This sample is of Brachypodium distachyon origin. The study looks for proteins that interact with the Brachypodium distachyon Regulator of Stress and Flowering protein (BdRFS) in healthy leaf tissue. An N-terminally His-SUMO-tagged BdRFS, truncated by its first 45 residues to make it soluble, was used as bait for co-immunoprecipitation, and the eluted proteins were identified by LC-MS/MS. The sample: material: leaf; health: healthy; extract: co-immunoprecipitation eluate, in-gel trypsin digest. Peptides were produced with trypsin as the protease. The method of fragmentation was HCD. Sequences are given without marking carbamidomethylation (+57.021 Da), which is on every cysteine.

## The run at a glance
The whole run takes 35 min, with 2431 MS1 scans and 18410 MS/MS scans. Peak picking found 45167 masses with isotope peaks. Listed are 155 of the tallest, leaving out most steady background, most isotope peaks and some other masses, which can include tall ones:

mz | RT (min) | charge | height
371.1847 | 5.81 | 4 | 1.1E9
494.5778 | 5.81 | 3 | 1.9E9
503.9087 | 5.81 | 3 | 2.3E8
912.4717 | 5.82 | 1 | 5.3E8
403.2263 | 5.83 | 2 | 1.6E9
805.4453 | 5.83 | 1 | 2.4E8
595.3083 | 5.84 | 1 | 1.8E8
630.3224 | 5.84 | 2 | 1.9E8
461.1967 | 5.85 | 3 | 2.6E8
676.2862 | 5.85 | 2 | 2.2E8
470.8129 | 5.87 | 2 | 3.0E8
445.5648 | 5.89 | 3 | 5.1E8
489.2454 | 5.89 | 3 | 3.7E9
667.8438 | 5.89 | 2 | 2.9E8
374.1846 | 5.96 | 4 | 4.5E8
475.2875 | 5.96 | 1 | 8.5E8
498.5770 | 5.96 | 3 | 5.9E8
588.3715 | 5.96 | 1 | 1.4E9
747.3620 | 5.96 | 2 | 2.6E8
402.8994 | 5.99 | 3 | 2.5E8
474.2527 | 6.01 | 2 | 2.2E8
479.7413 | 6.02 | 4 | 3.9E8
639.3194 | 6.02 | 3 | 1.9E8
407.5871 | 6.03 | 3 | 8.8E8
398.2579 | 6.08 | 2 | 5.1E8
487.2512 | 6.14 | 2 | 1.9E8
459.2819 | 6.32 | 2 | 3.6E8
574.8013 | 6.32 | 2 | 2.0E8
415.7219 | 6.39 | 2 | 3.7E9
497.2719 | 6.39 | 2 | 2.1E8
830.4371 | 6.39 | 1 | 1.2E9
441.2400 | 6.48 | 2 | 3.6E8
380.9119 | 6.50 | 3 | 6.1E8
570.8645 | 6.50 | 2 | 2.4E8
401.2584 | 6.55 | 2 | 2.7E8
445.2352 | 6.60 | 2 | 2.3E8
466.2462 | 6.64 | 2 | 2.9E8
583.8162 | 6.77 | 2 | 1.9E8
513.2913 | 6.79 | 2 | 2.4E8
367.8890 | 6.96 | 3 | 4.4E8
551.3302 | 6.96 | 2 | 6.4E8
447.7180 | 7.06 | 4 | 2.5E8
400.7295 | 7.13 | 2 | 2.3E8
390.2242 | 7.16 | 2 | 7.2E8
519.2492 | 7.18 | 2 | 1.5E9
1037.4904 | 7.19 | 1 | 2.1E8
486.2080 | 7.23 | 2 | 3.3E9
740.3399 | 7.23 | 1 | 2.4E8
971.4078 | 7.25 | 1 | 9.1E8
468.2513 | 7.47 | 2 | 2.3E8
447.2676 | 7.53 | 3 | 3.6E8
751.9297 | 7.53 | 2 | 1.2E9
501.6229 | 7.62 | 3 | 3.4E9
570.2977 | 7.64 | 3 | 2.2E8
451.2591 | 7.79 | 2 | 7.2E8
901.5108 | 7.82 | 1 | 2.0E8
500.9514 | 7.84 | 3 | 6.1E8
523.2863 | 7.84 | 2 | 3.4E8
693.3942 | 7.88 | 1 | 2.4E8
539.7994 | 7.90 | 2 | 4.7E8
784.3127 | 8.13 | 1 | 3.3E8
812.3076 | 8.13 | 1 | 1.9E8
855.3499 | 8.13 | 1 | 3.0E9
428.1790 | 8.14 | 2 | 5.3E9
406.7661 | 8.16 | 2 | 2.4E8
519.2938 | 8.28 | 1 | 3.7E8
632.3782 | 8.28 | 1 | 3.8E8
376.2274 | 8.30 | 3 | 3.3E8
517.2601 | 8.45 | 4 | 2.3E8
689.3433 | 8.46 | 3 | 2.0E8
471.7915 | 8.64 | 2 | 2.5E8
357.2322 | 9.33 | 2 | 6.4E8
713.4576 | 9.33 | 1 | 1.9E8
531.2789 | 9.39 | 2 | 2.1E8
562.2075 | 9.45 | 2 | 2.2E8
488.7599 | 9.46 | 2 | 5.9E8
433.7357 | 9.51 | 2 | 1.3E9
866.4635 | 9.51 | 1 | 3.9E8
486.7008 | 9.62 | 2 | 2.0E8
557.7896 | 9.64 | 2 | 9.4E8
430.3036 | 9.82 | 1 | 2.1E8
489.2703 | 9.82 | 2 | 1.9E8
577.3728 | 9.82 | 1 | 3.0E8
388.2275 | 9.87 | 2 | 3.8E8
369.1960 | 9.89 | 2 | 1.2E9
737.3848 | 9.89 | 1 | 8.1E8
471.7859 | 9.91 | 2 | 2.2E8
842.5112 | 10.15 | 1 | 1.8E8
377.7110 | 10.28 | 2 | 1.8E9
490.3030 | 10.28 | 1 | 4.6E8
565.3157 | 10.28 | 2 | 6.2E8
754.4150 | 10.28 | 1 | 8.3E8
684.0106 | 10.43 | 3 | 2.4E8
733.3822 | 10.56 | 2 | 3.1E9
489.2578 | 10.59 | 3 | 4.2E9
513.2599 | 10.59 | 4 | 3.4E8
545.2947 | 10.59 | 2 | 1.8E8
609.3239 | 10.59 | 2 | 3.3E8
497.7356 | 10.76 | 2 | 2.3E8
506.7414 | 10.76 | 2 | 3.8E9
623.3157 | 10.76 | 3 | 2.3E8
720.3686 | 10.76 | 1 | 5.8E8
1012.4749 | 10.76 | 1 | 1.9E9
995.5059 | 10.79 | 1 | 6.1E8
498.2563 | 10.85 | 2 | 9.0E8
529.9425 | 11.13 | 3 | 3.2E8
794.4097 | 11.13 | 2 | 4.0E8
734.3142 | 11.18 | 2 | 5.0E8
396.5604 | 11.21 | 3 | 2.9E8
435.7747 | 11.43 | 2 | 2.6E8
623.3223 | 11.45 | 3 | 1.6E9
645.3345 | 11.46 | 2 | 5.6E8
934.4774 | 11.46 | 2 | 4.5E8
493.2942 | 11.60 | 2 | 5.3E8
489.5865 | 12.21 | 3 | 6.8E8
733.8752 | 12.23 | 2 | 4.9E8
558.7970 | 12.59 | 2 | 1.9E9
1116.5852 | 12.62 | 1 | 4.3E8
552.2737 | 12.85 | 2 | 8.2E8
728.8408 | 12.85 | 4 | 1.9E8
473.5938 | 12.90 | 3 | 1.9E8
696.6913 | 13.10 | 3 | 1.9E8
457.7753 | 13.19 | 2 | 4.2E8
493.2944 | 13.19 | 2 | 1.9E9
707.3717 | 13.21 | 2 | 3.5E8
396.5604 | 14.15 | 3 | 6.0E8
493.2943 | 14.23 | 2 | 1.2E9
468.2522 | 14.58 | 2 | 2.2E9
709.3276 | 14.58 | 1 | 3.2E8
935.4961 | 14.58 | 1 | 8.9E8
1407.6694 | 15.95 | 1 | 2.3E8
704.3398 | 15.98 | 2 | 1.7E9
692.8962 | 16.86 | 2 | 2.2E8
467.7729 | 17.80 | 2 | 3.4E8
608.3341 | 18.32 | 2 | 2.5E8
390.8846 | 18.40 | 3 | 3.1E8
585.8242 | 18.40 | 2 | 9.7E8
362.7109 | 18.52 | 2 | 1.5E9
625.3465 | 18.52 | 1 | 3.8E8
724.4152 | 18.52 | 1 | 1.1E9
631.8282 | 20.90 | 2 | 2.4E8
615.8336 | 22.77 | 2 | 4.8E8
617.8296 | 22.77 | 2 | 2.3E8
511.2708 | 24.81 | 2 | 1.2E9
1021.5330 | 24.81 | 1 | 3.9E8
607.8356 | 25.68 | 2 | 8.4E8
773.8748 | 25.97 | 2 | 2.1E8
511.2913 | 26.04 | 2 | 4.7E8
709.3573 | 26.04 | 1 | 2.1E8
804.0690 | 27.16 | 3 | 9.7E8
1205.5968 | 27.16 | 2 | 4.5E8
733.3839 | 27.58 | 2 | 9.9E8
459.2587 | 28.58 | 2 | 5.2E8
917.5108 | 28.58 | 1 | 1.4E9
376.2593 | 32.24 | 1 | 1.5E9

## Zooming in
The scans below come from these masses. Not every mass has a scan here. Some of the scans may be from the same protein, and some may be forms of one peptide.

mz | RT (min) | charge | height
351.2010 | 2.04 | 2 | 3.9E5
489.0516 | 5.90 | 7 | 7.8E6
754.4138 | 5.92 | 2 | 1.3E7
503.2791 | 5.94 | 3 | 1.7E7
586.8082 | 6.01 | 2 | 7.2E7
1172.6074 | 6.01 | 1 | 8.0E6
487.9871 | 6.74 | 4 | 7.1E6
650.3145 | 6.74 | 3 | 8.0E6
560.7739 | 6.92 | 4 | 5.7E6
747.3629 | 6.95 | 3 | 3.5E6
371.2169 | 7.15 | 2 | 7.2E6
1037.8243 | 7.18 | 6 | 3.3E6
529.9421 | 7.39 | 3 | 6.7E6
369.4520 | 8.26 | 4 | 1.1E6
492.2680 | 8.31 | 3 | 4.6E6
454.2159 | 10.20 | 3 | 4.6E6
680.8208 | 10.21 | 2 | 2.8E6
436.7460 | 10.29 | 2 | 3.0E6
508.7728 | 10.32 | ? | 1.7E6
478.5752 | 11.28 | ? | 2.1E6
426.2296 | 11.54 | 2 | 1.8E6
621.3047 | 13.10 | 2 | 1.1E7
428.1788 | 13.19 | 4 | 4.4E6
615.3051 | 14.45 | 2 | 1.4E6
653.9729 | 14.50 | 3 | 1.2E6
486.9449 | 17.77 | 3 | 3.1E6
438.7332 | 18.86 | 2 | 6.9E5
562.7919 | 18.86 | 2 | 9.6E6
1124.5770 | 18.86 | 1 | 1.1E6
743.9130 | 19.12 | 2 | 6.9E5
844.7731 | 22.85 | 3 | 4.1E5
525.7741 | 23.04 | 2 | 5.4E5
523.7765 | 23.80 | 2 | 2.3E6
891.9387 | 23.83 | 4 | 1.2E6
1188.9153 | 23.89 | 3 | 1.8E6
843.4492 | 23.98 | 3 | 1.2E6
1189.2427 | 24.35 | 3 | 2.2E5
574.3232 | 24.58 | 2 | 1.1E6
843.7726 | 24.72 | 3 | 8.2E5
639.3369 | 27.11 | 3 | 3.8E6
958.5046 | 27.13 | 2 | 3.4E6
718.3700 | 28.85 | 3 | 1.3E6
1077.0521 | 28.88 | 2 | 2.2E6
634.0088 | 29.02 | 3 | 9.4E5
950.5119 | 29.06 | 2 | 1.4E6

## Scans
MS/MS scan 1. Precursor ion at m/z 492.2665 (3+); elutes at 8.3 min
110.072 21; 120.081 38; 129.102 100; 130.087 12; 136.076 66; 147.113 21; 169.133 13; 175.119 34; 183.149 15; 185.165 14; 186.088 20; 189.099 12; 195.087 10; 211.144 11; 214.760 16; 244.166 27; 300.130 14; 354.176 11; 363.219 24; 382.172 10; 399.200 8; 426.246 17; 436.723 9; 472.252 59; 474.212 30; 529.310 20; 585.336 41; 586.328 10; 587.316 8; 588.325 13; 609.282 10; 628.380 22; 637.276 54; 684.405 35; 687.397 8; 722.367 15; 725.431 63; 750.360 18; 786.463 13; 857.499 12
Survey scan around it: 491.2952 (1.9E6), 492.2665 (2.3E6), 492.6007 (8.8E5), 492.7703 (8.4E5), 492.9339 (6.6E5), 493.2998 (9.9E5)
Peak identities: y1 = 147.113; y2 = 244.166; y4 = 529.310; y5 = 628.380; y6 = 725.431; y6++ = 363.219; b4 = 474.212; b5 = 637.276; b6 = 750.360; y1-H2O = 129.102; y1-NH3 = 130.087; a5 = 609.282; a6 = 722.367; immonium Y = 136.076
Sequence: GRMEYLPVERPK 99%
Protein: Tyrosinase copper-binding domain-containing protein (LOC100822036, I1I0Y3)

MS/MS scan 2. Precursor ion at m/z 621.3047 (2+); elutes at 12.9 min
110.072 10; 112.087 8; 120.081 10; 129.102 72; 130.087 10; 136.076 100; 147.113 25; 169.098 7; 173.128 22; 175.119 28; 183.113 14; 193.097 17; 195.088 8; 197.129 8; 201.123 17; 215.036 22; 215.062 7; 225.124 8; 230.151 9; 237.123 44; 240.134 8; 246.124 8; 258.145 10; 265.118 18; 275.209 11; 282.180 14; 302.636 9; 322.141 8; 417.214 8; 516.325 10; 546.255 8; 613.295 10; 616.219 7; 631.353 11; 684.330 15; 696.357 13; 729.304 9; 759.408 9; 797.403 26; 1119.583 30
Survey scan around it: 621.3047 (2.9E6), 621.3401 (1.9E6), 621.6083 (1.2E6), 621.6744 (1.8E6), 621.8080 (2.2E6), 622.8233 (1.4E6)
Peak identities: y1 = 147.113; y2 = 275.209; y5 = 696.357; y6 = 797.403; b2 = 225.124; b5 = 546.255; y1-H2O = 129.102; y1-NH3 = 130.087; b3-NH3 = 265.118; a2 = 197.129; GYT internal = 322.141; immonium Y = 136.076
Sequence: (-17.03)-QLGYTYEEKK 99%
Protein: Tyrosinase copper-binding domain-containing protein (LOC100822036, I1I0Y3)

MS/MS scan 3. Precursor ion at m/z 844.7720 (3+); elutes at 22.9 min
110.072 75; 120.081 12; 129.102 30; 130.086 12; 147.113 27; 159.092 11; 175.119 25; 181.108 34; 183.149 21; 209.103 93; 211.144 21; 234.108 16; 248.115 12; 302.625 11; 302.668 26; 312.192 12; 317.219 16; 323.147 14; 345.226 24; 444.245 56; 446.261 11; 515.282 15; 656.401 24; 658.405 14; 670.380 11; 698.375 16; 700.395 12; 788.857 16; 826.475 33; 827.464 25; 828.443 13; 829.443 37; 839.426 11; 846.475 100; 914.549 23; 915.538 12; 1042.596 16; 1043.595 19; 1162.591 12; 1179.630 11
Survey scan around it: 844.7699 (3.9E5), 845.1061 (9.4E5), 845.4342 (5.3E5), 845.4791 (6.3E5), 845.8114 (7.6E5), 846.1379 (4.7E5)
Peak identities: y1 = 175.119; y3 = 345.226; y8 = 914.549; y9 = 1042.596; y21++ = 1162.591; b2 = 209.103; b4 = 323.147; b3-H2O = 248.115; a2 = 181.108; immonium H = 110.072; immonium W = 159.092; y9 13C = 1043.595
Sequence: HAGGPW(+3.99)ELGLTETHQTLIQNGLR 35%; else none of these 65%
Protein: glutamate synthase (ferredoxin) (LOC100827937, I1GRK9), if the peptide is right

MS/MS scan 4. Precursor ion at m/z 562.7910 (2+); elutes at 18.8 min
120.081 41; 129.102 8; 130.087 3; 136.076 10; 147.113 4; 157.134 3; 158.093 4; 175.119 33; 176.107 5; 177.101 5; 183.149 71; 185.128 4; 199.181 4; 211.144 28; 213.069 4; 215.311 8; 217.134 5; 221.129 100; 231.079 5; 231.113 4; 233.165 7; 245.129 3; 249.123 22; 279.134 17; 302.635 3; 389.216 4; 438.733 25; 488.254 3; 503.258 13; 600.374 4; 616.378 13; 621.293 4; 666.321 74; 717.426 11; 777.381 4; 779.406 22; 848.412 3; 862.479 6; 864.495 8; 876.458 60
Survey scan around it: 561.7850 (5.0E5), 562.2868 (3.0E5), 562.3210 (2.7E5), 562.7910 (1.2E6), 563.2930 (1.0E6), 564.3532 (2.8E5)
Peak identities: y1 = 175.119; y3 = 389.216; y4 = 503.258; y5 = 666.321; y6 = 779.406; y7 = 876.458; y7++ = 438.733; b2 = 249.123; y1-NH3 = 158.093; b2-H2O = 231.113; a2 = 221.129; PI-CO internal = 183.149; PI internal = 211.144; FP-CO internal = 217.134; FP internal = 245.129; PIYN internal = 488.254; immonium F = 120.081; immonium Y = 136.076
Sequence: TFPIYNVDR 99%
Protein: glutamate synthase (ferredoxin) (LOC100827937, I1GRK9)

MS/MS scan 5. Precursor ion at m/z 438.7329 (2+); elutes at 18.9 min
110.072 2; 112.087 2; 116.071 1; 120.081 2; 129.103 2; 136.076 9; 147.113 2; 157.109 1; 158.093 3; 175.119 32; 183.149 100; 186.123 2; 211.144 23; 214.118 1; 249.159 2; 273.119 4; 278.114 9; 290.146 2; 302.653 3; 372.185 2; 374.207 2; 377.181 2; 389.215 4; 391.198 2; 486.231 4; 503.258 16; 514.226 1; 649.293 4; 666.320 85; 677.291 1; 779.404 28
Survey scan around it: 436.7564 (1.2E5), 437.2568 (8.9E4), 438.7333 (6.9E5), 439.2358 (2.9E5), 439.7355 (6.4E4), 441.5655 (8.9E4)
Relative to scan 4, this peptide measures about 248.12 Da lighter. The two peak together, so the shorter may have broken off the longer in the ion source. Shared peaks include scan 4's y1, y3, y4, y5 and y6.
Peak identities: y1 = 175.119; y2 = 290.146; y3 = 389.215; y4 = 503.258; y5 = 666.320; y6 = 779.404; b2 = 211.144; b3 = 374.207; y1-H2O = 157.109; y1-NH3 = 158.093; y2-NH3 = 273.119; y3-NH3 = 372.185; y4-NH3 = 486.231; y5-NH3 = 649.293; a2 = 183.149; NV-CO internal = 186.123; NV internal = 214.118; YN internal = 278.114; YNV internal = 377.181; IYN internal = 391.198; immonium R-NH3 = 112.087; immonium Y = 136.076
Sequence: PIYNVDR 99%
Protein: glutamate synthase (ferredoxin) (LOC100827937, I1GRK9)

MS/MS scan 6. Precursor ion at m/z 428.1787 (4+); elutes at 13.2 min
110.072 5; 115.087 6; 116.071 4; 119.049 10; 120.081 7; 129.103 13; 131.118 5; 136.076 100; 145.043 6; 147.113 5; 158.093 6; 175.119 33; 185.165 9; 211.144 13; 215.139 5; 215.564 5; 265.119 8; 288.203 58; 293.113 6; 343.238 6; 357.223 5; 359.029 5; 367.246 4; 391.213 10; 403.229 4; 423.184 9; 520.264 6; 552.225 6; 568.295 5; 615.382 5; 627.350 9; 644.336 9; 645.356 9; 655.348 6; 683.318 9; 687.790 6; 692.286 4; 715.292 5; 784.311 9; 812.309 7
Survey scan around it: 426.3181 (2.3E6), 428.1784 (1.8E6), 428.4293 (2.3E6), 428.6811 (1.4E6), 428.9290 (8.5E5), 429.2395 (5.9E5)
Peak identities: none made
Sequence: no confident match

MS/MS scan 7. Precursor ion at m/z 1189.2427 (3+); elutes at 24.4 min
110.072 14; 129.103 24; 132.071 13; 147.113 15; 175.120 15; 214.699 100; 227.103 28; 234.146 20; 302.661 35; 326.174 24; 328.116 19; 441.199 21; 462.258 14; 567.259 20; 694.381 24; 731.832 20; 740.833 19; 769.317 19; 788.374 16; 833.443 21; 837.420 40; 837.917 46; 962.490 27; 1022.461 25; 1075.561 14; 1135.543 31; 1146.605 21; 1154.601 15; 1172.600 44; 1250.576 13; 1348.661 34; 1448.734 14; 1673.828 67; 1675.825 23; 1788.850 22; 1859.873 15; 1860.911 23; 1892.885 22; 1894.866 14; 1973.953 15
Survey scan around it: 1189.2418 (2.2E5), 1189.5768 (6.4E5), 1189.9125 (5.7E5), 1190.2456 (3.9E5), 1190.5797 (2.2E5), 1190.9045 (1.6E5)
Peak identities: y1 = 147.113; y2 = 234.146; y4 = 462.258; y7 = 833.443; y8 = 962.490; y9 = 1075.561; y10 = 1146.605; y12 = 1348.661; y15 = 1673.828; y15++ = 837.420; y16 = 1788.850; y17 = 1859.873; y31++ = 1675.825; b5 = 567.259; b7 = 769.317; b10 = 1022.461; b11 = 1135.543; b12 = 1250.576; b14++ = 740.833; b18 = 1892.885; y1-H2O = 129.103; b14-H2O++ = 731.832; b15-H2O++ = 788.374; PE internal = 227.103; PEV internal = 326.174; DPEV internal = 441.199; immonium H = 110.072; y15++ 13C = 837.917
Sequence: SQDVHSN(+0.98)GPVLDETILADPEVSDAIENEKEVSK 95%
Protein: glutamate synthase (ferredoxin) (LOC100827937, I1GRK9)

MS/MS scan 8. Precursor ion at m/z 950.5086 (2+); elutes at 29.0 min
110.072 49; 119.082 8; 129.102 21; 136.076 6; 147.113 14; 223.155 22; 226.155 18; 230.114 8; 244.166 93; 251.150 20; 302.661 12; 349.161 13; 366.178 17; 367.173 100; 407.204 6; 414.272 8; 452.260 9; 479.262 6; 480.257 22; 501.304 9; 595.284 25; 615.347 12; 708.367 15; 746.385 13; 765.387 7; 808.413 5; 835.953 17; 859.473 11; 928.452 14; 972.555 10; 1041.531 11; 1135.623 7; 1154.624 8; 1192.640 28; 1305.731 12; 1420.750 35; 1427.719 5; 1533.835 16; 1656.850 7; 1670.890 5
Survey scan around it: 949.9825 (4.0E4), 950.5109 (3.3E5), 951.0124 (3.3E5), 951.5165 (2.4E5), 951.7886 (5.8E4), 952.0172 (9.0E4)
Peak identities: y1 = 147.113; y2 = 244.166; y4 = 414.272; y5 = 501.304; y6 = 615.347; y7 = 746.385; y8 = 859.473; y9 = 972.555; y10 = 1135.623; y11 = 1192.640; y12 = 1305.731; y13 = 1420.750; y14 = 1533.835; y15 = 1670.890; y15++ = 835.953; b2 = 230.114; b3 = 367.173; b4 = 480.257; b5 = 595.284; b6 = 708.367; b7 = 765.387; b8 = 928.452; b9 = 1041.531; b10 = 1154.624; b15 = 1656.850; y1-H2O = 129.102; y2-H2O = 226.155; b3-H2O = 349.161; a4 = 452.260; HI-CO internal = 223.155; HI internal = 251.150; HID internal = 366.178; HIDL internal = 479.262; immonium H = 110.072; immonium Y = 136.076
Sequence: TQHIDLGYLLMNSGLPK 99%
Protein: glutamate synthase (ferredoxin) (LOC100827937, I1GRK9)

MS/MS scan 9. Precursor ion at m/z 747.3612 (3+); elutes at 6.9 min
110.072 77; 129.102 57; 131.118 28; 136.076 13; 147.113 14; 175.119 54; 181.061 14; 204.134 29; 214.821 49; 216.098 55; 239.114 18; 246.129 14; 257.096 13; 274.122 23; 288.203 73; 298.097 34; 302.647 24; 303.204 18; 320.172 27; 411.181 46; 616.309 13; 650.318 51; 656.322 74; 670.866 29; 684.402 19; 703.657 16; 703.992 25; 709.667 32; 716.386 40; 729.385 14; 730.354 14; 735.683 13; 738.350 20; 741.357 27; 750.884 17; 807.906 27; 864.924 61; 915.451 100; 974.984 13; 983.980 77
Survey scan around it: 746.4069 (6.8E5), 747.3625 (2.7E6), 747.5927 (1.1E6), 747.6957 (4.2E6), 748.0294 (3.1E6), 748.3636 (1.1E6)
Peak identities: y1 = 175.119; y2 = 288.203; y12++ = 670.866; y13++ = 750.884; y14++ = 807.906; y15++ = 864.924; y16++ = 915.451; y17++ = 983.980; y17+++ = 656.322; y18+++ = 709.667; b2 = 274.122; b3 = 411.181; y17-H2O++ = 974.984; a2 = 246.129; p-H2O+++ = 741.357; TN internal = 216.098; HT internal = 239.114; CH internal = 298.097; immonium H = 110.072
Sequence: ICHTNNCPVGVASQREELR 90%
Protein: glutamate synthase (ferredoxin) (LOC100827937, I1GRK9)

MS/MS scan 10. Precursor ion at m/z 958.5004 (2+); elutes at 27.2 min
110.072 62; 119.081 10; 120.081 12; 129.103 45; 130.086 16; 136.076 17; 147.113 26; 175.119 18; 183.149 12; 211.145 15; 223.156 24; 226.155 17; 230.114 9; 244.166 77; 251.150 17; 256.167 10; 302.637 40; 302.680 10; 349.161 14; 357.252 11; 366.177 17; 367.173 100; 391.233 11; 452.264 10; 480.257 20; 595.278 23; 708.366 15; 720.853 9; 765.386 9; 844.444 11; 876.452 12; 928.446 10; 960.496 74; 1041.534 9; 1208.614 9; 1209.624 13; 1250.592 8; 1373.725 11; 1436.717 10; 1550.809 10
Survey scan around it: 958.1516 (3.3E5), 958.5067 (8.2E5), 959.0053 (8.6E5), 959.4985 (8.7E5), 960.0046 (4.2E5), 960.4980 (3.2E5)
Against scan 8, this peptide measures about 15.98 Da heavier. The peaks in common include scan 8's b4, b5, b6, b7, b8, b9, y1 and y2. Shifted by that mass: that scan's y11 to 1208.614, y13 to 1436.717.
Peak identities: y1 = 147.113; y2 = 244.166; y3 = 357.252; y11 = 1208.614; y13 = 1436.717; b2 = 230.114; b3 = 367.173; b4 = 480.257; b5 = 595.278; b6 = 708.366; b7 = 765.386; b8 = 928.446; b9 = 1041.534; y1-H2O = 129.103; y1-NH3 = 130.086; y2-H2O = 226.155; b3-H2O = 349.161; b16-H2O++ = 876.452; a4 = 452.264; LP-CO internal = 183.149; LP internal = 211.145; HI-CO internal = 223.156; HI internal = 251.150; HID internal = 366.177; immonium H = 110.072; immonium Y = 136.076; y11 13C = 1209.624
Sequence: TQHIDLGYLLM(+15.99)NSGLPK 99%
Protein: glutamate synthase (ferredoxin) (LOC100827937, I1GRK9)

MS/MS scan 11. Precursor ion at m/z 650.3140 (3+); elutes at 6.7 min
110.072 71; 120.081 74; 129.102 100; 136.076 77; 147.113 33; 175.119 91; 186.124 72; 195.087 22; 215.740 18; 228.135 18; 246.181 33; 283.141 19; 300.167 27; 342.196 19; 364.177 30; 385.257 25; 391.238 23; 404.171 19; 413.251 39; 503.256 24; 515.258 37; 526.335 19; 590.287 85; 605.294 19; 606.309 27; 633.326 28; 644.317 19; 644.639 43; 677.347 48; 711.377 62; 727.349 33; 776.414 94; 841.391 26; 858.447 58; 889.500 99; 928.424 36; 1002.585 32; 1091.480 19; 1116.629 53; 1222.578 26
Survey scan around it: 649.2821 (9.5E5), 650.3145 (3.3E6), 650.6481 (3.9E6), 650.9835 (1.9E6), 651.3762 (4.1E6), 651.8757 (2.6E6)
Peak identities: y1 = 175.119; y4 = 503.256; y5 = 590.287; y6 = 727.349; y6++ = 364.177; y7 = 841.391; y8 = 928.424; y9 = 1091.480; b5 = 515.258; b7 = 711.377; b8 = 858.447; b11 = 1222.578; p-NH3+++ = 644.639; immonium H = 110.072; immonium F = 120.081; immonium Y = 136.076
Sequence: TAARDPVFYSNHSNVDR 99%
Protein: Tyrosinase copper-binding domain-containing protein (LOC100822036, I1I0Y3)

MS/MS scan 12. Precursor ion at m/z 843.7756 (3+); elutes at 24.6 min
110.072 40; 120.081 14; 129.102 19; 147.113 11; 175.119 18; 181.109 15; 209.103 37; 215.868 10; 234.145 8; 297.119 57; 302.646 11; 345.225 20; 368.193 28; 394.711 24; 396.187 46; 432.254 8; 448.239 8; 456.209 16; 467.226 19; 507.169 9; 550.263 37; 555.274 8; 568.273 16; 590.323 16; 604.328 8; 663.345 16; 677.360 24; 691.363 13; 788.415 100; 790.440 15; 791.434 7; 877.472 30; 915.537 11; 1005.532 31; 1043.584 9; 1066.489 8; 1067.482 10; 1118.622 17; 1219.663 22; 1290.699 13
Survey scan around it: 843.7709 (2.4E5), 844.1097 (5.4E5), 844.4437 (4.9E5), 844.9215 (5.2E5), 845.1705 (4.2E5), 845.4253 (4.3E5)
Peak identities: y1 = 175.119; y3 = 345.225; y9 = 1043.584; b2 = 209.103; a2 = 181.109; immonium H = 110.072
Sequence: HAGGPWELGLTETHQTLIQN(+0.98)GLR 55%; else none of these 45%
Protein: glutamate synthase (ferredoxin) (LOC100827937, I1GRK9), if the peptide is right

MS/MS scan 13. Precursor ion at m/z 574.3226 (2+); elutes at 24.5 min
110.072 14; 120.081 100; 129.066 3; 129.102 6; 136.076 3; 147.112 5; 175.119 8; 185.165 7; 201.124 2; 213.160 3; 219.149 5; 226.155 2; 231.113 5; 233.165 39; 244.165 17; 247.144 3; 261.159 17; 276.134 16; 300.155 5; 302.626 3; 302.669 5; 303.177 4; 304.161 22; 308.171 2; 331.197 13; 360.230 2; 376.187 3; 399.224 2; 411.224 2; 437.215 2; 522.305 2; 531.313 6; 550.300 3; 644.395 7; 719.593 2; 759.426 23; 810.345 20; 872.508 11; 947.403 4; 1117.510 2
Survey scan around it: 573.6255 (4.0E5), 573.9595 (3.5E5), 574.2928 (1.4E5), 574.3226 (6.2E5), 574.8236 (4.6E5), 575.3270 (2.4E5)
Peak identities: y1 = 147.112; y2 = 244.165; y3 = 331.197; y5 = 531.313; y6 = 644.395; y7 = 759.426; y8 = 872.508; b2 = 129.066; b3 = 276.134; y1-H2O = 129.102; y2-H2O = 226.155; LS internal = 201.124; FI-CO internal = 233.165; FI internal = 261.159; FID internal = 376.187; immonium F = 120.081
Sequence: GAFIDLSLSPK 99%
Protein: Tyrosinase copper-binding domain-containing protein (LOC100822036, I1I0Y3)

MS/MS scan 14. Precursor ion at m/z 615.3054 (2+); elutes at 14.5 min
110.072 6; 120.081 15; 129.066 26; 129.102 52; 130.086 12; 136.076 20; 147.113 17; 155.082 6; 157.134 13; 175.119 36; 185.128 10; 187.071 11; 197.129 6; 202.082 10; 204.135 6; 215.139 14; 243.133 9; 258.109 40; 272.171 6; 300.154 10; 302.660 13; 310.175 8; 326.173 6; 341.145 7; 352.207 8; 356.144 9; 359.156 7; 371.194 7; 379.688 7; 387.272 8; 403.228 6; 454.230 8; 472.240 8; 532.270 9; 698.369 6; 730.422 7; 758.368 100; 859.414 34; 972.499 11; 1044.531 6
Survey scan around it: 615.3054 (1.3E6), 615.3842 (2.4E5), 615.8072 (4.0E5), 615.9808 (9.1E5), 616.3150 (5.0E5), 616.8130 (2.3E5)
Peak identities: y1 = 175.119; y3 = 403.228; y4 = 532.270; y6 = 758.368; y6++ = 379.688; y7 = 859.414; y8 = 972.499; b2 = 129.066; b3 = 258.109; b4 = 371.194; b5 = 472.240; b5-H2O = 454.230; GE internal = 187.071; LT-H2O internal = 197.129; LT internal = 215.139; EL internal = 243.133; GEL internal = 300.154; PEE internal = 356.144
Sequence: AGELTPEELDR 99%
Protein: 40S ribosomal protein S18 (LOC100828019, I1GM97)

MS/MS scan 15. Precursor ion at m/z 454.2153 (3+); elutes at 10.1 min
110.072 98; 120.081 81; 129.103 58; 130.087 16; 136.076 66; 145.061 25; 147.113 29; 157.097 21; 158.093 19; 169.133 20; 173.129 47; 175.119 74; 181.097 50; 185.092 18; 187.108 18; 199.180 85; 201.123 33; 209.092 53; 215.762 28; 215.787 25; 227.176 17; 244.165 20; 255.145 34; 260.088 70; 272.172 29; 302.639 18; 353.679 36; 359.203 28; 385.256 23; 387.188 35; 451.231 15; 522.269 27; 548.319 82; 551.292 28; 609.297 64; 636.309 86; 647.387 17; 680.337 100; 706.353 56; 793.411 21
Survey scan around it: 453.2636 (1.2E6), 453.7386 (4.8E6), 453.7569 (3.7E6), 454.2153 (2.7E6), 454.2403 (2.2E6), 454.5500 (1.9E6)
Peak identities: y1 = 175.119; y3 = 359.203; y4 = 522.269; y6 = 636.309; y7++ = 387.188; y1-NH3 = 158.093; b2-H2O = 209.092; immonium H = 110.072; immonium F = 120.081; immonium Y = 136.076
Sequence: EPVDFHGGYPSR 90%
Protein: Tyrosinase copper-binding domain-containing protein (LOC100822036, I1I0Y3)

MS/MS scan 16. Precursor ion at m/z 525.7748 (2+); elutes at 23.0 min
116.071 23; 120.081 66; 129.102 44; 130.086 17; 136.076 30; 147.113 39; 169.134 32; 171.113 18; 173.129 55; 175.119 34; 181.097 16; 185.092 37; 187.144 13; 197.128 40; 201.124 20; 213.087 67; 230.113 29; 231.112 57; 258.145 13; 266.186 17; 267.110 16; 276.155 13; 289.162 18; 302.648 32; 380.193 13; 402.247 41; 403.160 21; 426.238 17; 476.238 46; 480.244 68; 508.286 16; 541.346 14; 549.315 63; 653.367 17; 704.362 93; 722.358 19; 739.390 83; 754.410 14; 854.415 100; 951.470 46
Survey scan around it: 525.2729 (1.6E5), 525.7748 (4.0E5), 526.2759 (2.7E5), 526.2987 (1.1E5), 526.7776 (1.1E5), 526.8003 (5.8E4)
Peak identities: y1 = 175.119; y2 = 289.162; y3 = 402.247; y4 = 549.315; y5 = 739.390; y6 = 854.415; y7 = 951.470; y7++ = 476.238; b2 = 197.128; y5-NH3 = 722.358; a2 = 169.134; PD-CO internal = 185.092; PD internal = 213.087; PDW(+3.99) internal = 403.160; immonium F = 120.081
Sequence: VPDW(+3.99)FLNR 90%
Protein: 40S ribosomal protein S18 (LOC100828019, I1GM97)

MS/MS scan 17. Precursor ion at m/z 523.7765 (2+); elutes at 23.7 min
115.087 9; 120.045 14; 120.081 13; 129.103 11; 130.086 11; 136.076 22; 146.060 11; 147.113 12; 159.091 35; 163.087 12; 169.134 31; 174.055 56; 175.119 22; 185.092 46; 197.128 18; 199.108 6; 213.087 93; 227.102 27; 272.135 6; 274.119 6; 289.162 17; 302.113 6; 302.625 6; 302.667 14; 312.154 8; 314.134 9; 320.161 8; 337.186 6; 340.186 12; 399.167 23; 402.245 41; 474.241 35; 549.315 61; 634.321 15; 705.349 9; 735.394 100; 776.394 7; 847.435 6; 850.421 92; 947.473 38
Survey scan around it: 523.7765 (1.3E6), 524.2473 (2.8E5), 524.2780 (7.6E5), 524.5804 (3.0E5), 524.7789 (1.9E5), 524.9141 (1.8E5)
Compared with scan 16, the neutral mass is about 4.00 Da lighter. Recurring here: that scan's b2, y1, y2, y3 and y4. Shifted by that mass, divided by the ion's charge: that scan's y5 to 735.394, y6 to 850.421, y7 to 947.473, y7++ to 474.241.
Peak identities: y1 = 175.119; y2 = 289.162; y3 = 402.245; y4 = 549.315; y5 = 735.394; y6 = 850.421; y7 = 947.473; y7++ = 474.241; b2 = 197.128; b3 = 312.154; y2-NH3 = 272.135; a2 = 169.134; PD-CO internal = 185.092; PD internal = 213.087; DW-CO internal = 274.119; DW internal = 302.113; PDW internal = 399.167; immonium F = 120.081; immonium W = 159.091
Sequence: VPDWFLNR 99%
Protein: 40S ribosomal protein S18 (LOC100828019, I1GM97)

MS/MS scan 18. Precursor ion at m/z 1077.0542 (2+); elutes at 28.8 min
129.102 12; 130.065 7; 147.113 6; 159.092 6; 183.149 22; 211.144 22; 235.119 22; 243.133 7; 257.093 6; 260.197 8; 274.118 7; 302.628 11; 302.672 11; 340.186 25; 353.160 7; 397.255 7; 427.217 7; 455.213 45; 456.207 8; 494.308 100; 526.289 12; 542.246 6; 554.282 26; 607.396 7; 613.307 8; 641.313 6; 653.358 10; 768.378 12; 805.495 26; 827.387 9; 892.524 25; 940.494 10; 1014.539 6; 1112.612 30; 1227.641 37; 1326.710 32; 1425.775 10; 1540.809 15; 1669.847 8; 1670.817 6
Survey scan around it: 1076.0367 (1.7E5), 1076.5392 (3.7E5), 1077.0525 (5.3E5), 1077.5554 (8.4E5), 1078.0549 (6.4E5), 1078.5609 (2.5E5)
Peak identities: y1 = 147.113; y2 = 260.197; y3 = 397.255; y4 = 494.308; y5 = 607.396; y7 = 805.495; y8 = 892.524; y10 = 1112.612; y11 = 1227.641; y12 = 1326.710; y13 = 1425.775; y14 = 1540.809; y15 = 1669.847; y17++ = 940.494; b2 = 274.118; b7 = 827.387; y1-H2O = 129.102; b3-H2O = 353.160; PL-CO internal = 183.149; PL internal = 211.144; PH internal = 235.119; LE internal = 243.133; PLE internal = 340.186; SPLE internal = 427.217; PLED internal = 455.213; PLEDV internal = 554.282; immonium W = 159.092
Sequence: WSPLEDVVDGYSPTLPHLK 99%
Protein: glutamate synthase (ferredoxin) (LOC100827937, I1GRK9)

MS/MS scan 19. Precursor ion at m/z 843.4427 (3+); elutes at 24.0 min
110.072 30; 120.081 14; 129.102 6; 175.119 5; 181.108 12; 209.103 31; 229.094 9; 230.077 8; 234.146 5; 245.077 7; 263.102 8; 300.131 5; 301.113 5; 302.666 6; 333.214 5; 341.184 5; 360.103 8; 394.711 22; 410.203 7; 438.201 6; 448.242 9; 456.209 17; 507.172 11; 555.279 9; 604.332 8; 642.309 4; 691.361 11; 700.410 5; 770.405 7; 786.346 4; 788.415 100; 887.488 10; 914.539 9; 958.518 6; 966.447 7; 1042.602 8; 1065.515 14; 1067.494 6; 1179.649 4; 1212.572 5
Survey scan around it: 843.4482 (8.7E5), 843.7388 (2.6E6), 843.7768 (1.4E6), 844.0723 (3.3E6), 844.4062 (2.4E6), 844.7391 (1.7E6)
Peak identities: y1 = 175.119; y6 = 700.410; y8 = 914.539; y9 = 1042.602; y10 = 1179.649; b2 = 209.103; a2 = 181.108; immonium H = 110.072
Sequence: HAGGPWELGLTETHQTLIQNGLR 90%
Protein: glutamate synthase (ferredoxin) (LOC100827937, I1GRK9)
Probable co-eluting peptide: NNAGFPHNIVFDEDAVPSGVDVSK, 3+, precursor 843.41. Ions: b2 = 229.094; y2 = 234.146; b3 = 300.131; y3 = 333.214; y4 = 448.242; y6 = 604.332; y7 = 691.361; y8 = 788.415; y9 = 887.488; y10 = 958.518

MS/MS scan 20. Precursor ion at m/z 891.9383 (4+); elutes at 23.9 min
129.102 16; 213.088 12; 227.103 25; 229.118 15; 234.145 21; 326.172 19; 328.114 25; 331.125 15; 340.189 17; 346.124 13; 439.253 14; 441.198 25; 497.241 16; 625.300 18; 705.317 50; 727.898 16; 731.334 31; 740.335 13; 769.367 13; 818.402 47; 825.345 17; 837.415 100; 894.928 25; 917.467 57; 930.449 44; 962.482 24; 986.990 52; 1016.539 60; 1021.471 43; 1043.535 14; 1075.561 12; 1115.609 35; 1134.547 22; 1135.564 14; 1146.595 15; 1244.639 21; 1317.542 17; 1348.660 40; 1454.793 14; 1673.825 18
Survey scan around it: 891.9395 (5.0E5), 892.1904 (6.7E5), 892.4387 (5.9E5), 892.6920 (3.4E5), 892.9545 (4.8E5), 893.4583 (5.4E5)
Compared with scan 7, this peptide measures about 0.98 Da lighter. Shared peaks include scan 7's y2, y8, y9, y10, y12, y15 and y15++. Shifted by that mass, divided by the ion's charge: scan 7's b10 to 1021.471, b11 to 1134.547, b14++ to 740.335.
Peak identities: y2 = 234.145; y8 = 962.482; y9 = 1075.561; y10 = 1146.595; y12 = 1348.660; y15 = 1673.825; y15++ = 837.415; y16++ = 894.928; y17++ = 930.449; y18++ = 986.990; y19++ = 1043.535; b3 = 331.125; b8 = 825.345; b10 = 1021.471; b11 = 1134.547; b12++ = 625.300; b14++ = 740.335; y1-H2O = 129.102; b14-H2O++ = 731.334; DP internal = 213.088; PE internal = 227.103; LD internal = 229.118; PEV internal = 326.172; DET-H2O internal = 328.114; DET internal = 346.124; DPEV internal = 441.198
Sequence: SQDVHSNGPVLDETILADPEVSDAIENEKEVSK 90%
Protein: glutamate synthase (ferredoxin) (LOC100827937, I1GRK9)

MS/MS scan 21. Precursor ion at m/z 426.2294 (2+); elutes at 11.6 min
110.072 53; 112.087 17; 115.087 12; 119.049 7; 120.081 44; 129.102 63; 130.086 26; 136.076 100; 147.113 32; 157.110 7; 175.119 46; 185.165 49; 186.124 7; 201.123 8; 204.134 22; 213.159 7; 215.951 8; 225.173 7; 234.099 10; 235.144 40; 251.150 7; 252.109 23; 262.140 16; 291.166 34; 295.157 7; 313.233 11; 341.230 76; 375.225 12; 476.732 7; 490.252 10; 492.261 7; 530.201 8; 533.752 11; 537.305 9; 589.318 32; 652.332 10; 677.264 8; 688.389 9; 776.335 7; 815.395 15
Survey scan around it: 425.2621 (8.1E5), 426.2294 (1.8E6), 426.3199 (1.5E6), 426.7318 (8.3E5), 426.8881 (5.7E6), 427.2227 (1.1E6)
Peak identities: y1 = 147.113; y2 = 262.140; y3 = 375.225; y4 = 490.252; y5 = 589.318; y6 = 688.389; y1-H2O = 129.102; y1-NH3 = 130.086; a2 = 235.144; immonium Y = 136.076
Sequence: YVVDLDK 50%; else YVVDIDK 50%
I/L variants: identical fragment masses.
Protein: AAA+ ATPase domain-containing protein (LOC100844854, I1GXL2)

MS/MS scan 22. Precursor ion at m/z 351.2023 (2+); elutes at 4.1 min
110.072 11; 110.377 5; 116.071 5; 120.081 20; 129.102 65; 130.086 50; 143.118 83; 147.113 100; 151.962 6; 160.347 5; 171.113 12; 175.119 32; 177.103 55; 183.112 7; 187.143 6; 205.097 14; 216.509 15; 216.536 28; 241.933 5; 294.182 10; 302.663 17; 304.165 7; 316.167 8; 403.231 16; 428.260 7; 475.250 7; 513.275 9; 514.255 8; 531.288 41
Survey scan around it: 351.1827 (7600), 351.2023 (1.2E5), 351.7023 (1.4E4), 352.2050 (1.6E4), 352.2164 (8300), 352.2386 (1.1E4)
Peak identities: none made
Sequence: none found

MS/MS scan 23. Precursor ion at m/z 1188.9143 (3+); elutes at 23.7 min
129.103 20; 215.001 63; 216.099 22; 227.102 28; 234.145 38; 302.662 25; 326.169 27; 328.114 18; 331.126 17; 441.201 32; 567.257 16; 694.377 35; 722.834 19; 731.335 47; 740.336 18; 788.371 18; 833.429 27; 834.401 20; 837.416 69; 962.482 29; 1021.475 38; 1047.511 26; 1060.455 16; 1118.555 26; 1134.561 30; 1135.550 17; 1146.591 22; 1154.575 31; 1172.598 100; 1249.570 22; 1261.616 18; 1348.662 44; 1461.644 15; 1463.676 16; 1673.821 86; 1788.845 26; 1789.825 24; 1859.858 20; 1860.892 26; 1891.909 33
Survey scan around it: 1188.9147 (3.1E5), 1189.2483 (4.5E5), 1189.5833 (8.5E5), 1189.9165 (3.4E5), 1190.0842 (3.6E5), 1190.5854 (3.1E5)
Same neutral mass as scan 20, at another charge and at about the same time. The peaks in common include that scan's b11, b14++, y2, y8, y10, y12, y15 and y15++.
Peak identities: y2 = 234.145; y7 = 833.429; y8 = 962.482; y10 = 1146.591; y11 = 1261.616; y12 = 1348.662; y15 = 1673.821; y15++ = 837.416; y16 = 1788.845; y17 = 1859.858; b2 = 216.099; b3 = 331.126; b5 = 567.257; b10 = 1021.475; b11 = 1134.561; b12 = 1249.570; b14++ = 740.336; b18 = 1891.909; y1-H2O = 129.103; b14-H2O = 1461.644; b14-H2O++ = 731.335; b15-NH3++ = 788.371; PE internal = 227.102; PEV internal = 326.169; DPEV internal = 441.201
Sequence: SQDVHSNGPVLDETILADPEVSDAIENEKEVSK 99%
Protein: glutamate synthase (ferredoxin) (LOC100827937, I1GRK9)

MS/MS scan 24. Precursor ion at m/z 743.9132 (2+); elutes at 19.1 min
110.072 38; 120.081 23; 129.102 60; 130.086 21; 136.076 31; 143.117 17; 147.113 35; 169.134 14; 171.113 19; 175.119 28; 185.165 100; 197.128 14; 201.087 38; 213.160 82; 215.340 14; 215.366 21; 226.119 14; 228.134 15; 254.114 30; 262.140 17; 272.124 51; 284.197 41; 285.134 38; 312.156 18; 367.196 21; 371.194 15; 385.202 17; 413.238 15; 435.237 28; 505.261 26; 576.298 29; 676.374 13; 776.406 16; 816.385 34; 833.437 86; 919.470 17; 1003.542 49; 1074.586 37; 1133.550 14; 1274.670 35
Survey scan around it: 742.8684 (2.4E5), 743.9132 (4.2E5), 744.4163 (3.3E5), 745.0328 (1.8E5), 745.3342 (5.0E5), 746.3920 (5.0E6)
Peak identities: y1 = 147.113; y2 = 262.140; y5 = 505.261; y6 = 576.298; y9 = 833.437; y11 = 1003.542; y12 = 1074.586; y14 = 1274.670; b2 = 213.160; b3 = 284.197; b4 = 413.238; y1-H2O = 129.102; y1-NH3 = 130.086; a2 = 185.165; VA-CO internal = 143.117; VA internal = 171.113; AE internal = 201.087; GIG internal = 228.134; AEA-H2O internal = 254.114; AEA internal = 272.124; VAEA internal = 371.194
Sequence: LVAEAGIGTVASGVS(+27.99)K 85%; else none of these 15%
Protein: glutamate synthase (ferredoxin) (LOC100827937, I1GRK9)

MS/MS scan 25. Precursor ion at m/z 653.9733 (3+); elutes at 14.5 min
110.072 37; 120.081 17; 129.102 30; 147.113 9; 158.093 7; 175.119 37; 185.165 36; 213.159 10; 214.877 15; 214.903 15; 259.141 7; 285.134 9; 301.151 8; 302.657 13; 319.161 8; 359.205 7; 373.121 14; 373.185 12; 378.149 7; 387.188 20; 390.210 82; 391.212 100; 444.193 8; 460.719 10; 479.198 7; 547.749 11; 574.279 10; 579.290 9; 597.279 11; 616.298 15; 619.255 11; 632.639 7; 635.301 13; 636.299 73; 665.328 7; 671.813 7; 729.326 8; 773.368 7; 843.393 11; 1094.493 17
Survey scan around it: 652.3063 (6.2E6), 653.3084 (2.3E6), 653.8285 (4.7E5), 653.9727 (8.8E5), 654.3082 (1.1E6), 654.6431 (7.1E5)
Against scan 15, the neutral mass is about 599.27 Da heavier. The peaks in common include that scan's y1, y3 and y7++.
Peak identities: y1 = 175.119; y3 = 359.205; y5 = 579.290; y7 = 773.368; y7++ = 387.188; y8++ = 460.719; y11++ = 616.298; b3 = 373.121; b6 = 729.326; y1-NH3 = 158.093; y12-H2O++ = 671.813; b6-CH4SO = 665.328; p-CH4SO+++ = 632.639; immonium H = 110.072; immonium F = 120.081
Sequence: (-17.03)-QM(+15.99)NVKEPVDFHGGYPSR 99%
Protein: Tyrosinase copper-binding domain-containing protein (LOC100822036, I1I0Y3)

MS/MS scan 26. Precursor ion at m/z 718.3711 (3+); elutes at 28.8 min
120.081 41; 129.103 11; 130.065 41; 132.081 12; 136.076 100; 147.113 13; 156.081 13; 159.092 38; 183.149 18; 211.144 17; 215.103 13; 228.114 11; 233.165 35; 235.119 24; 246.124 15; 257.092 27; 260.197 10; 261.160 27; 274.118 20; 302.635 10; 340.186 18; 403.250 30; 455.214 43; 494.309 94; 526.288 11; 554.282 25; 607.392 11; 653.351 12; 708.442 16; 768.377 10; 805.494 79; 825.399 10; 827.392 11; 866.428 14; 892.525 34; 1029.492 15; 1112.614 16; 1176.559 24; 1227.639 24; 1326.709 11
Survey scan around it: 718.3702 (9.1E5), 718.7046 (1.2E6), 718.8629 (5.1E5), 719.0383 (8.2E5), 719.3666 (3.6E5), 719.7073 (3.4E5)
The same neutral mass as scan 18, at another charge and at about the same time. Shared peaks include that scan's y2, y4, y5, y7, y8, y10, y11 and y12.
Peak identities: y1 = 147.113; y2 = 260.197; y4 = 494.309; y5 = 607.392; y6 = 708.442; y7 = 805.494; y7++ = 403.250; y8 = 892.525; y10 = 1112.614; y11 = 1227.639; y12 = 1326.709; b2 = 274.118; b7 = 827.392; y1-H2O = 129.103; a2 = 246.124; PL-CO internal = 183.149; PL internal = 211.144; DV internal = 215.103; PH internal = 235.119; PLE internal = 340.186; PLED internal = 455.214; PLEDV internal = 554.282; PLEDVV internal = 653.351; immonium Y = 136.076; immonium W = 159.092
Sequence: WSPLEDVVDGYSPTLPHLK 99%
Protein: glutamate synthase (ferredoxin) (LOC100827937, I1GRK9)

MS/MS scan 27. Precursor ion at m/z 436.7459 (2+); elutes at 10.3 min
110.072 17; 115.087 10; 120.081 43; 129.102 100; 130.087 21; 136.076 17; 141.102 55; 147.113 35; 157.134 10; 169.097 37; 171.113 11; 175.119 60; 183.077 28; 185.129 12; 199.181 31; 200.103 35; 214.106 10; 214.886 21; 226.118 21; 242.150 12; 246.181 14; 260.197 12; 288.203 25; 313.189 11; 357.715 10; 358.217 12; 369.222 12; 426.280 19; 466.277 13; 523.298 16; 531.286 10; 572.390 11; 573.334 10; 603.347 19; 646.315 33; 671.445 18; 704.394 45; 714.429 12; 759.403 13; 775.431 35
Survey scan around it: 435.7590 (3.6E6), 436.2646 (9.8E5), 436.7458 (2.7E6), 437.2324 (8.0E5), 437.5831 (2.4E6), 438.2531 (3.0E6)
Peak identities: y1 = 175.119; y5 = 603.347; y6 = 704.394; y7 = 775.431; b2 = 169.097; a2 = 141.102; a3 = 242.150
Sequence: PATSIVER 98%
Protein: glutamate synthase (ferredoxin) (LOC100827937, I1GRK9)

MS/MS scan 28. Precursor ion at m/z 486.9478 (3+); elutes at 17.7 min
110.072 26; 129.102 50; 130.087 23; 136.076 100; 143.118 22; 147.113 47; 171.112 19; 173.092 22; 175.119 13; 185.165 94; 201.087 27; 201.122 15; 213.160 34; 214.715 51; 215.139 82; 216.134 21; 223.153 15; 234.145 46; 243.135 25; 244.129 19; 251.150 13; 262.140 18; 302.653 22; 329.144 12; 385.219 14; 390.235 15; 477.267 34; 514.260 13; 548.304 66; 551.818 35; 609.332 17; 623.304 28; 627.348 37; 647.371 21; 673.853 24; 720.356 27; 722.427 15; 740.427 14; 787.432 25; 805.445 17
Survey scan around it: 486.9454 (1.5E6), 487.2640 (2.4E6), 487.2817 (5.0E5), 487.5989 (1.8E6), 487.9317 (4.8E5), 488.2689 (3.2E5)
Relative to scan 24, the neutral mass is about 27.99 Da lighter. The peaks in common include that scan's b2 and y1. Shifted by that mass: scan 24's y2 to 234.145, y5 to 477.267, y6 to 548.304, y9 to 805.445.
Peak identities: y1 = 147.113; y2 = 234.145; y4 = 390.235; y5 = 477.267; y6 = 548.304; y7 = 647.371; y9 = 805.445; b2 = 213.160; y1-H2O = 129.102; y1-NH3 = 130.087; y2-H2O = 216.134; y9-H2O = 787.432; a2 = 185.165; SGV internal = 244.129; AEAG internal = 329.144
Sequence: LVAEAGIGTVASGVSK 99%
Protein: glutamate synthase (ferredoxin) (LOC100827937, I1GRK9)

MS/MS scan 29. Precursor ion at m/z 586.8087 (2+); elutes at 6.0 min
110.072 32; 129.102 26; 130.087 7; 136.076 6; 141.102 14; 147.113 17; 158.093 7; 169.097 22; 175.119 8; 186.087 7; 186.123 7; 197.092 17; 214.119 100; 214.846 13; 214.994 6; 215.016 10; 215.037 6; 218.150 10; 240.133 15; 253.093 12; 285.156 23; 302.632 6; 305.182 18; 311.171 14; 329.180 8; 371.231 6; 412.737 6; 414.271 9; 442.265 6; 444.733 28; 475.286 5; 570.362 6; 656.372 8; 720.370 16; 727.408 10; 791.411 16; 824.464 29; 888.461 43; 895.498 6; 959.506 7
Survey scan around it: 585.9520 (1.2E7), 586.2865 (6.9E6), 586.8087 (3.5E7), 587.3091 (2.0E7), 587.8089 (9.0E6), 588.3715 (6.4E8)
Peak identities: y1 = 147.113; y6 = 720.370; y7 = 791.411; y8 = 888.461; y8++ = 444.733; y9 = 959.506; b2 = 214.119; b3 = 285.156; y1-H2O = 129.102; y1-NH3 = 130.087; y3-NH3 = 371.231; y6-CH4SO = 656.372; y7-CH4SO = 727.408; y8-CH4SO = 824.464; y8-CH4SO++ = 412.737; y9-CH4SO = 895.498; b2-NH3 = 197.092; a2 = 186.123; AP-CO internal = 141.102; NA-CO internal = 158.093; AP internal = 169.097; NA internal = 186.087; APA internal = 240.133
Sequence: VNAPAGQM(+15.99)QLK 99%
Protein: glutamate synthase (ferredoxin) (LOC100827937, I1GRK9)

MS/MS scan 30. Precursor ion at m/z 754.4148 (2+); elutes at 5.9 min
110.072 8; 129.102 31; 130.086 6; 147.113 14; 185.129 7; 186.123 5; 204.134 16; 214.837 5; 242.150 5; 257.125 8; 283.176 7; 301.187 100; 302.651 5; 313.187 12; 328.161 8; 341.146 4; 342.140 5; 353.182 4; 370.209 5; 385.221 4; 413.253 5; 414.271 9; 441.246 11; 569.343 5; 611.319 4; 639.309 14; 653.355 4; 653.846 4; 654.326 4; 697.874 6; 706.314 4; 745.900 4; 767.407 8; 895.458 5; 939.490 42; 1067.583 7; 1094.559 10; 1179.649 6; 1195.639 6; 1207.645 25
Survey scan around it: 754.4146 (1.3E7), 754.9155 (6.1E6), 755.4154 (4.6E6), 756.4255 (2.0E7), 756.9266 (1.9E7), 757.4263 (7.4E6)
Peak identities: y1 = 147.113; y2 = 204.134; y3 = 301.187; y4 = 414.271; y10 = 939.490; y11 = 1067.583; y13 = 1195.639; y15++ = 697.874; b2 = 185.129; b3 = 313.187; b4 = 370.209; b5 = 441.246; b6 = 569.343; b12 = 1094.559; b13 = 1207.645; y1-H2O = 129.102; y1-NH3 = 130.086; y2-H2O = 186.123; y3-H2O = 283.176; y8-H2O = 767.407; y14-H2O++ = 653.355; y14-NH3++ = 653.846; b4-NH3 = 353.182; a5 = 413.253; a13 = 1179.649; p-NH3++ = 745.900; QL internal = 242.150; AQG internal = 257.125; AQGA internal = 328.161; PGEG internal = 341.146; QGAK internal = 385.221
Sequence: IAQGAKPGEGGQLPGK 99%
Protein: glutamate synthase (ferredoxin) (LOC100827937, I1GRK9)

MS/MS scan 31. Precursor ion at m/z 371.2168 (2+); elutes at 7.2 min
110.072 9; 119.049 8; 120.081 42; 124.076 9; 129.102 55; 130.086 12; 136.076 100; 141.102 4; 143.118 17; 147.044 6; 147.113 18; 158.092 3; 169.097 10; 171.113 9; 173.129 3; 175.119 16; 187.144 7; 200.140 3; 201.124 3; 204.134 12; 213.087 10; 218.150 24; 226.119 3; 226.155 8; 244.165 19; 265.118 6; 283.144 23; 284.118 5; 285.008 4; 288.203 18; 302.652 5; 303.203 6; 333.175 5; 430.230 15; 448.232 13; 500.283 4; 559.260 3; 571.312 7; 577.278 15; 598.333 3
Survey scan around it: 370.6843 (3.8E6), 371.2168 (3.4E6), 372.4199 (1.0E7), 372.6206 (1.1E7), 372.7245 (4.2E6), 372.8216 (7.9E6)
Peak identities: y1 = 175.119; y2 = 288.203; y4 = 500.283; b2 = 171.113; y1-NH3 = 158.092; a2 = 143.118
Sequence: AVAPDLR 90%
Protein: soluble epoxide hydrolase (LOC100820894, A0A2K2D7L8)

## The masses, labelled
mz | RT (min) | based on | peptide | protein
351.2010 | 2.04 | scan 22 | unknown | -
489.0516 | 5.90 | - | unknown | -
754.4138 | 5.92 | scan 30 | IAQGAKPGEGGQLPGK | glutamate synthase (ferredoxin) (I1GRK9)
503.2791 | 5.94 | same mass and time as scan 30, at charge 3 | IAQGAKPGEGGQLPGK | glutamate synthase (ferredoxin) (I1GRK9)
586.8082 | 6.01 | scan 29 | VNAPAGQM(+15.99)QLK | glutamate synthase (ferredoxin) (I1GRK9)
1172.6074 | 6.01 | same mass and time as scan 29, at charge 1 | VNAPAGQM(+15.99)QLK | glutamate synthase (ferredoxin) (I1GRK9)
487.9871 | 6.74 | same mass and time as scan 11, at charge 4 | TAARDPVFYSNHSNVDR | Tyrosinase copper-binding domain-containing protein (I1I0Y3)
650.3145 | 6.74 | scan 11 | TAARDPVFYSNHSNVDR | Tyrosinase copper-binding domain-containing protein (I1I0Y3)
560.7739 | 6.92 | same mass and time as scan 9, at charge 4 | ICHTNNCPVGVASQREELR | glutamate synthase (ferredoxin) (I1GRK9)
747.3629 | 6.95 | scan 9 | ICHTNNCPVGVASQREELR | glutamate synthase (ferredoxin) (I1GRK9)
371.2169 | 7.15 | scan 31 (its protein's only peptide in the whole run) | AVAPDLR | soluble epoxide hydrolase (A0A2K2D7L8) (rests on one peptide)
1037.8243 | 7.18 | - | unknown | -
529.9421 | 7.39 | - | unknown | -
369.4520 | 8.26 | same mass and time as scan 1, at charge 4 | GRMEYLPVERPK | Tyrosinase copper-binding domain-containing protein (I1I0Y3)
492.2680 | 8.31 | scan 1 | GRMEYLPVERPK | Tyrosinase copper-binding domain-containing protein (I1I0Y3)
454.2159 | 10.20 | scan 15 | EPVDFHGGYPSR | Tyrosinase copper-binding domain-containing protein (I1I0Y3)
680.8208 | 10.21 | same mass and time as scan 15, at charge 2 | EPVDFHGGYPSR | Tyrosinase copper-binding domain-containing protein (I1I0Y3)
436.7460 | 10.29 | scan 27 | PATSIVER | glutamate synthase (ferredoxin) (I1GRK9)
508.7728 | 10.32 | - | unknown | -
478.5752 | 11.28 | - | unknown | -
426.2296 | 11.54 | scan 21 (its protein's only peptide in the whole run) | YVVDLDK (I or L uncertain) | AAA+ ATPase domain-containing protein (I1GXL2) (rests on one peptide)
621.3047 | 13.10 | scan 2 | (-17.03)-QLGYTYEEKK | Tyrosinase copper-binding domain-containing protein (I1I0Y3)
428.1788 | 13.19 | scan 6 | unknown | -
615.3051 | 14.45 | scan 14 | AGELTPEELDR | 40S ribosomal protein S18 (I1GM97)
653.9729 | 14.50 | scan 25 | (-17.03)-QM(+15.99)NVKEPVDFHGGYPSR | Tyrosinase copper-binding domain-containing protein (I1I0Y3)
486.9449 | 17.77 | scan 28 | LVAEAGIGTVASGVSK | glutamate synthase (ferredoxin) (I1GRK9)
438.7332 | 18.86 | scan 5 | PIYNVDR | glutamate synthase (ferredoxin) (I1GRK9)
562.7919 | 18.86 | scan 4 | TFPIYNVDR | glutamate synthase (ferredoxin) (I1GRK9)
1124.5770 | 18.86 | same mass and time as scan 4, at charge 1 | TFPIYNVDR | glutamate synthase (ferredoxin) (I1GRK9)
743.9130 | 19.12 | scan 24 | LVAEAGIGTVASGVS(+27.99)K | glutamate synthase (ferredoxin) (I1GRK9)
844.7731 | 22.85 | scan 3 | HAGGPW(+3.99)ELGLTETHQTLIQNGLR (only a guess) | glutamate synthase (ferredoxin) (I1GRK9), if the peptide is right
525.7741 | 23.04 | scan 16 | VPDW(+3.99)FLNR | 40S ribosomal protein S18 (I1GM97)
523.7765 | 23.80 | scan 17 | VPDWFLNR | 40S ribosomal protein S18 (I1GM97)
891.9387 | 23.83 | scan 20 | SQDVHSNGPVLDETILADPEVSDAIENEKEVSK | glutamate synthase (ferredoxin) (I1GRK9)
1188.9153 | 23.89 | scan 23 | SQDVHSNGPVLDETILADPEVSDAIENEKEVSK | glutamate synthase (ferredoxin) (I1GRK9)
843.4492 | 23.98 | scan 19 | HAGGPWELGLTETHQTLIQNGLR | glutamate synthase (ferredoxin) (I1GRK9)
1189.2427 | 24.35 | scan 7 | SQDVHSN(+0.98)GPVLDETILADPEVSDAIENEKEVSK | glutamate synthase (ferredoxin) (I1GRK9)
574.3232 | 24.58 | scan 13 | GAFIDLSLSPK | Tyrosinase copper-binding domain-containing protein (I1I0Y3)
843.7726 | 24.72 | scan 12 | HAGGPWELGLTETHQTLIQN(+0.98)GLR (uncertain) | glutamate synthase (ferredoxin) (I1GRK9), if the peptide is right
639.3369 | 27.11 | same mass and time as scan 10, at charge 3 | TQHIDLGYLLM(+15.99)NSGLPK | glutamate synthase (ferredoxin) (I1GRK9)
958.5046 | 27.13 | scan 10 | TQHIDLGYLLM(+15.99)NSGLPK | glutamate synthase (ferredoxin) (I1GRK9)
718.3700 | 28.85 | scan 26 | WSPLEDVVDGYSPTLPHLK | glutamate synthase (ferredoxin) (I1GRK9)
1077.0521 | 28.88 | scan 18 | WSPLEDVVDGYSPTLPHLK | glutamate synthase (ferredoxin) (I1GRK9)
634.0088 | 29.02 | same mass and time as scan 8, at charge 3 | TQHIDLGYLLMNSGLPK | glutamate synthase (ferredoxin) (I1GRK9)
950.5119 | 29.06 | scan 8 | TQHIDLGYLLMNSGLPK | glutamate synthase (ferredoxin) (I1GRK9)

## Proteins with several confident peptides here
- Scans 1, 2, 11, 13, 15 and 25: 6 peptides of Tyrosinase copper-binding domain-containing protein (LOC100822036, I1I0Y3). These scans cover residues 266-276, 302-318, 348-364, 412-421 and 457-468 of its 579 residues.
- Scans 4, 5, 7, 8, 9, 10, 18, 19, 20, 23, 24, 26, 27, 28, 29 and 30: 11 peptides of glutamate synthase (ferredoxin) (LOC100827937, I1GRK9). These scans cover residues 947-954, 996-1014, 1051-1066, 1119-1134, 1159-1181, 1226-1244, 1297-1313, 1321-1362 and 1536-1546 of its 1608 residues. Scans 3 and 12 may belong here too.
- Scans 14, 16 and 17: 2 peptides of 40S ribosomal protein S18 (LOC100828019, I1GM97). These scans cover residues 56-66 and 79-86 of its 152 residues.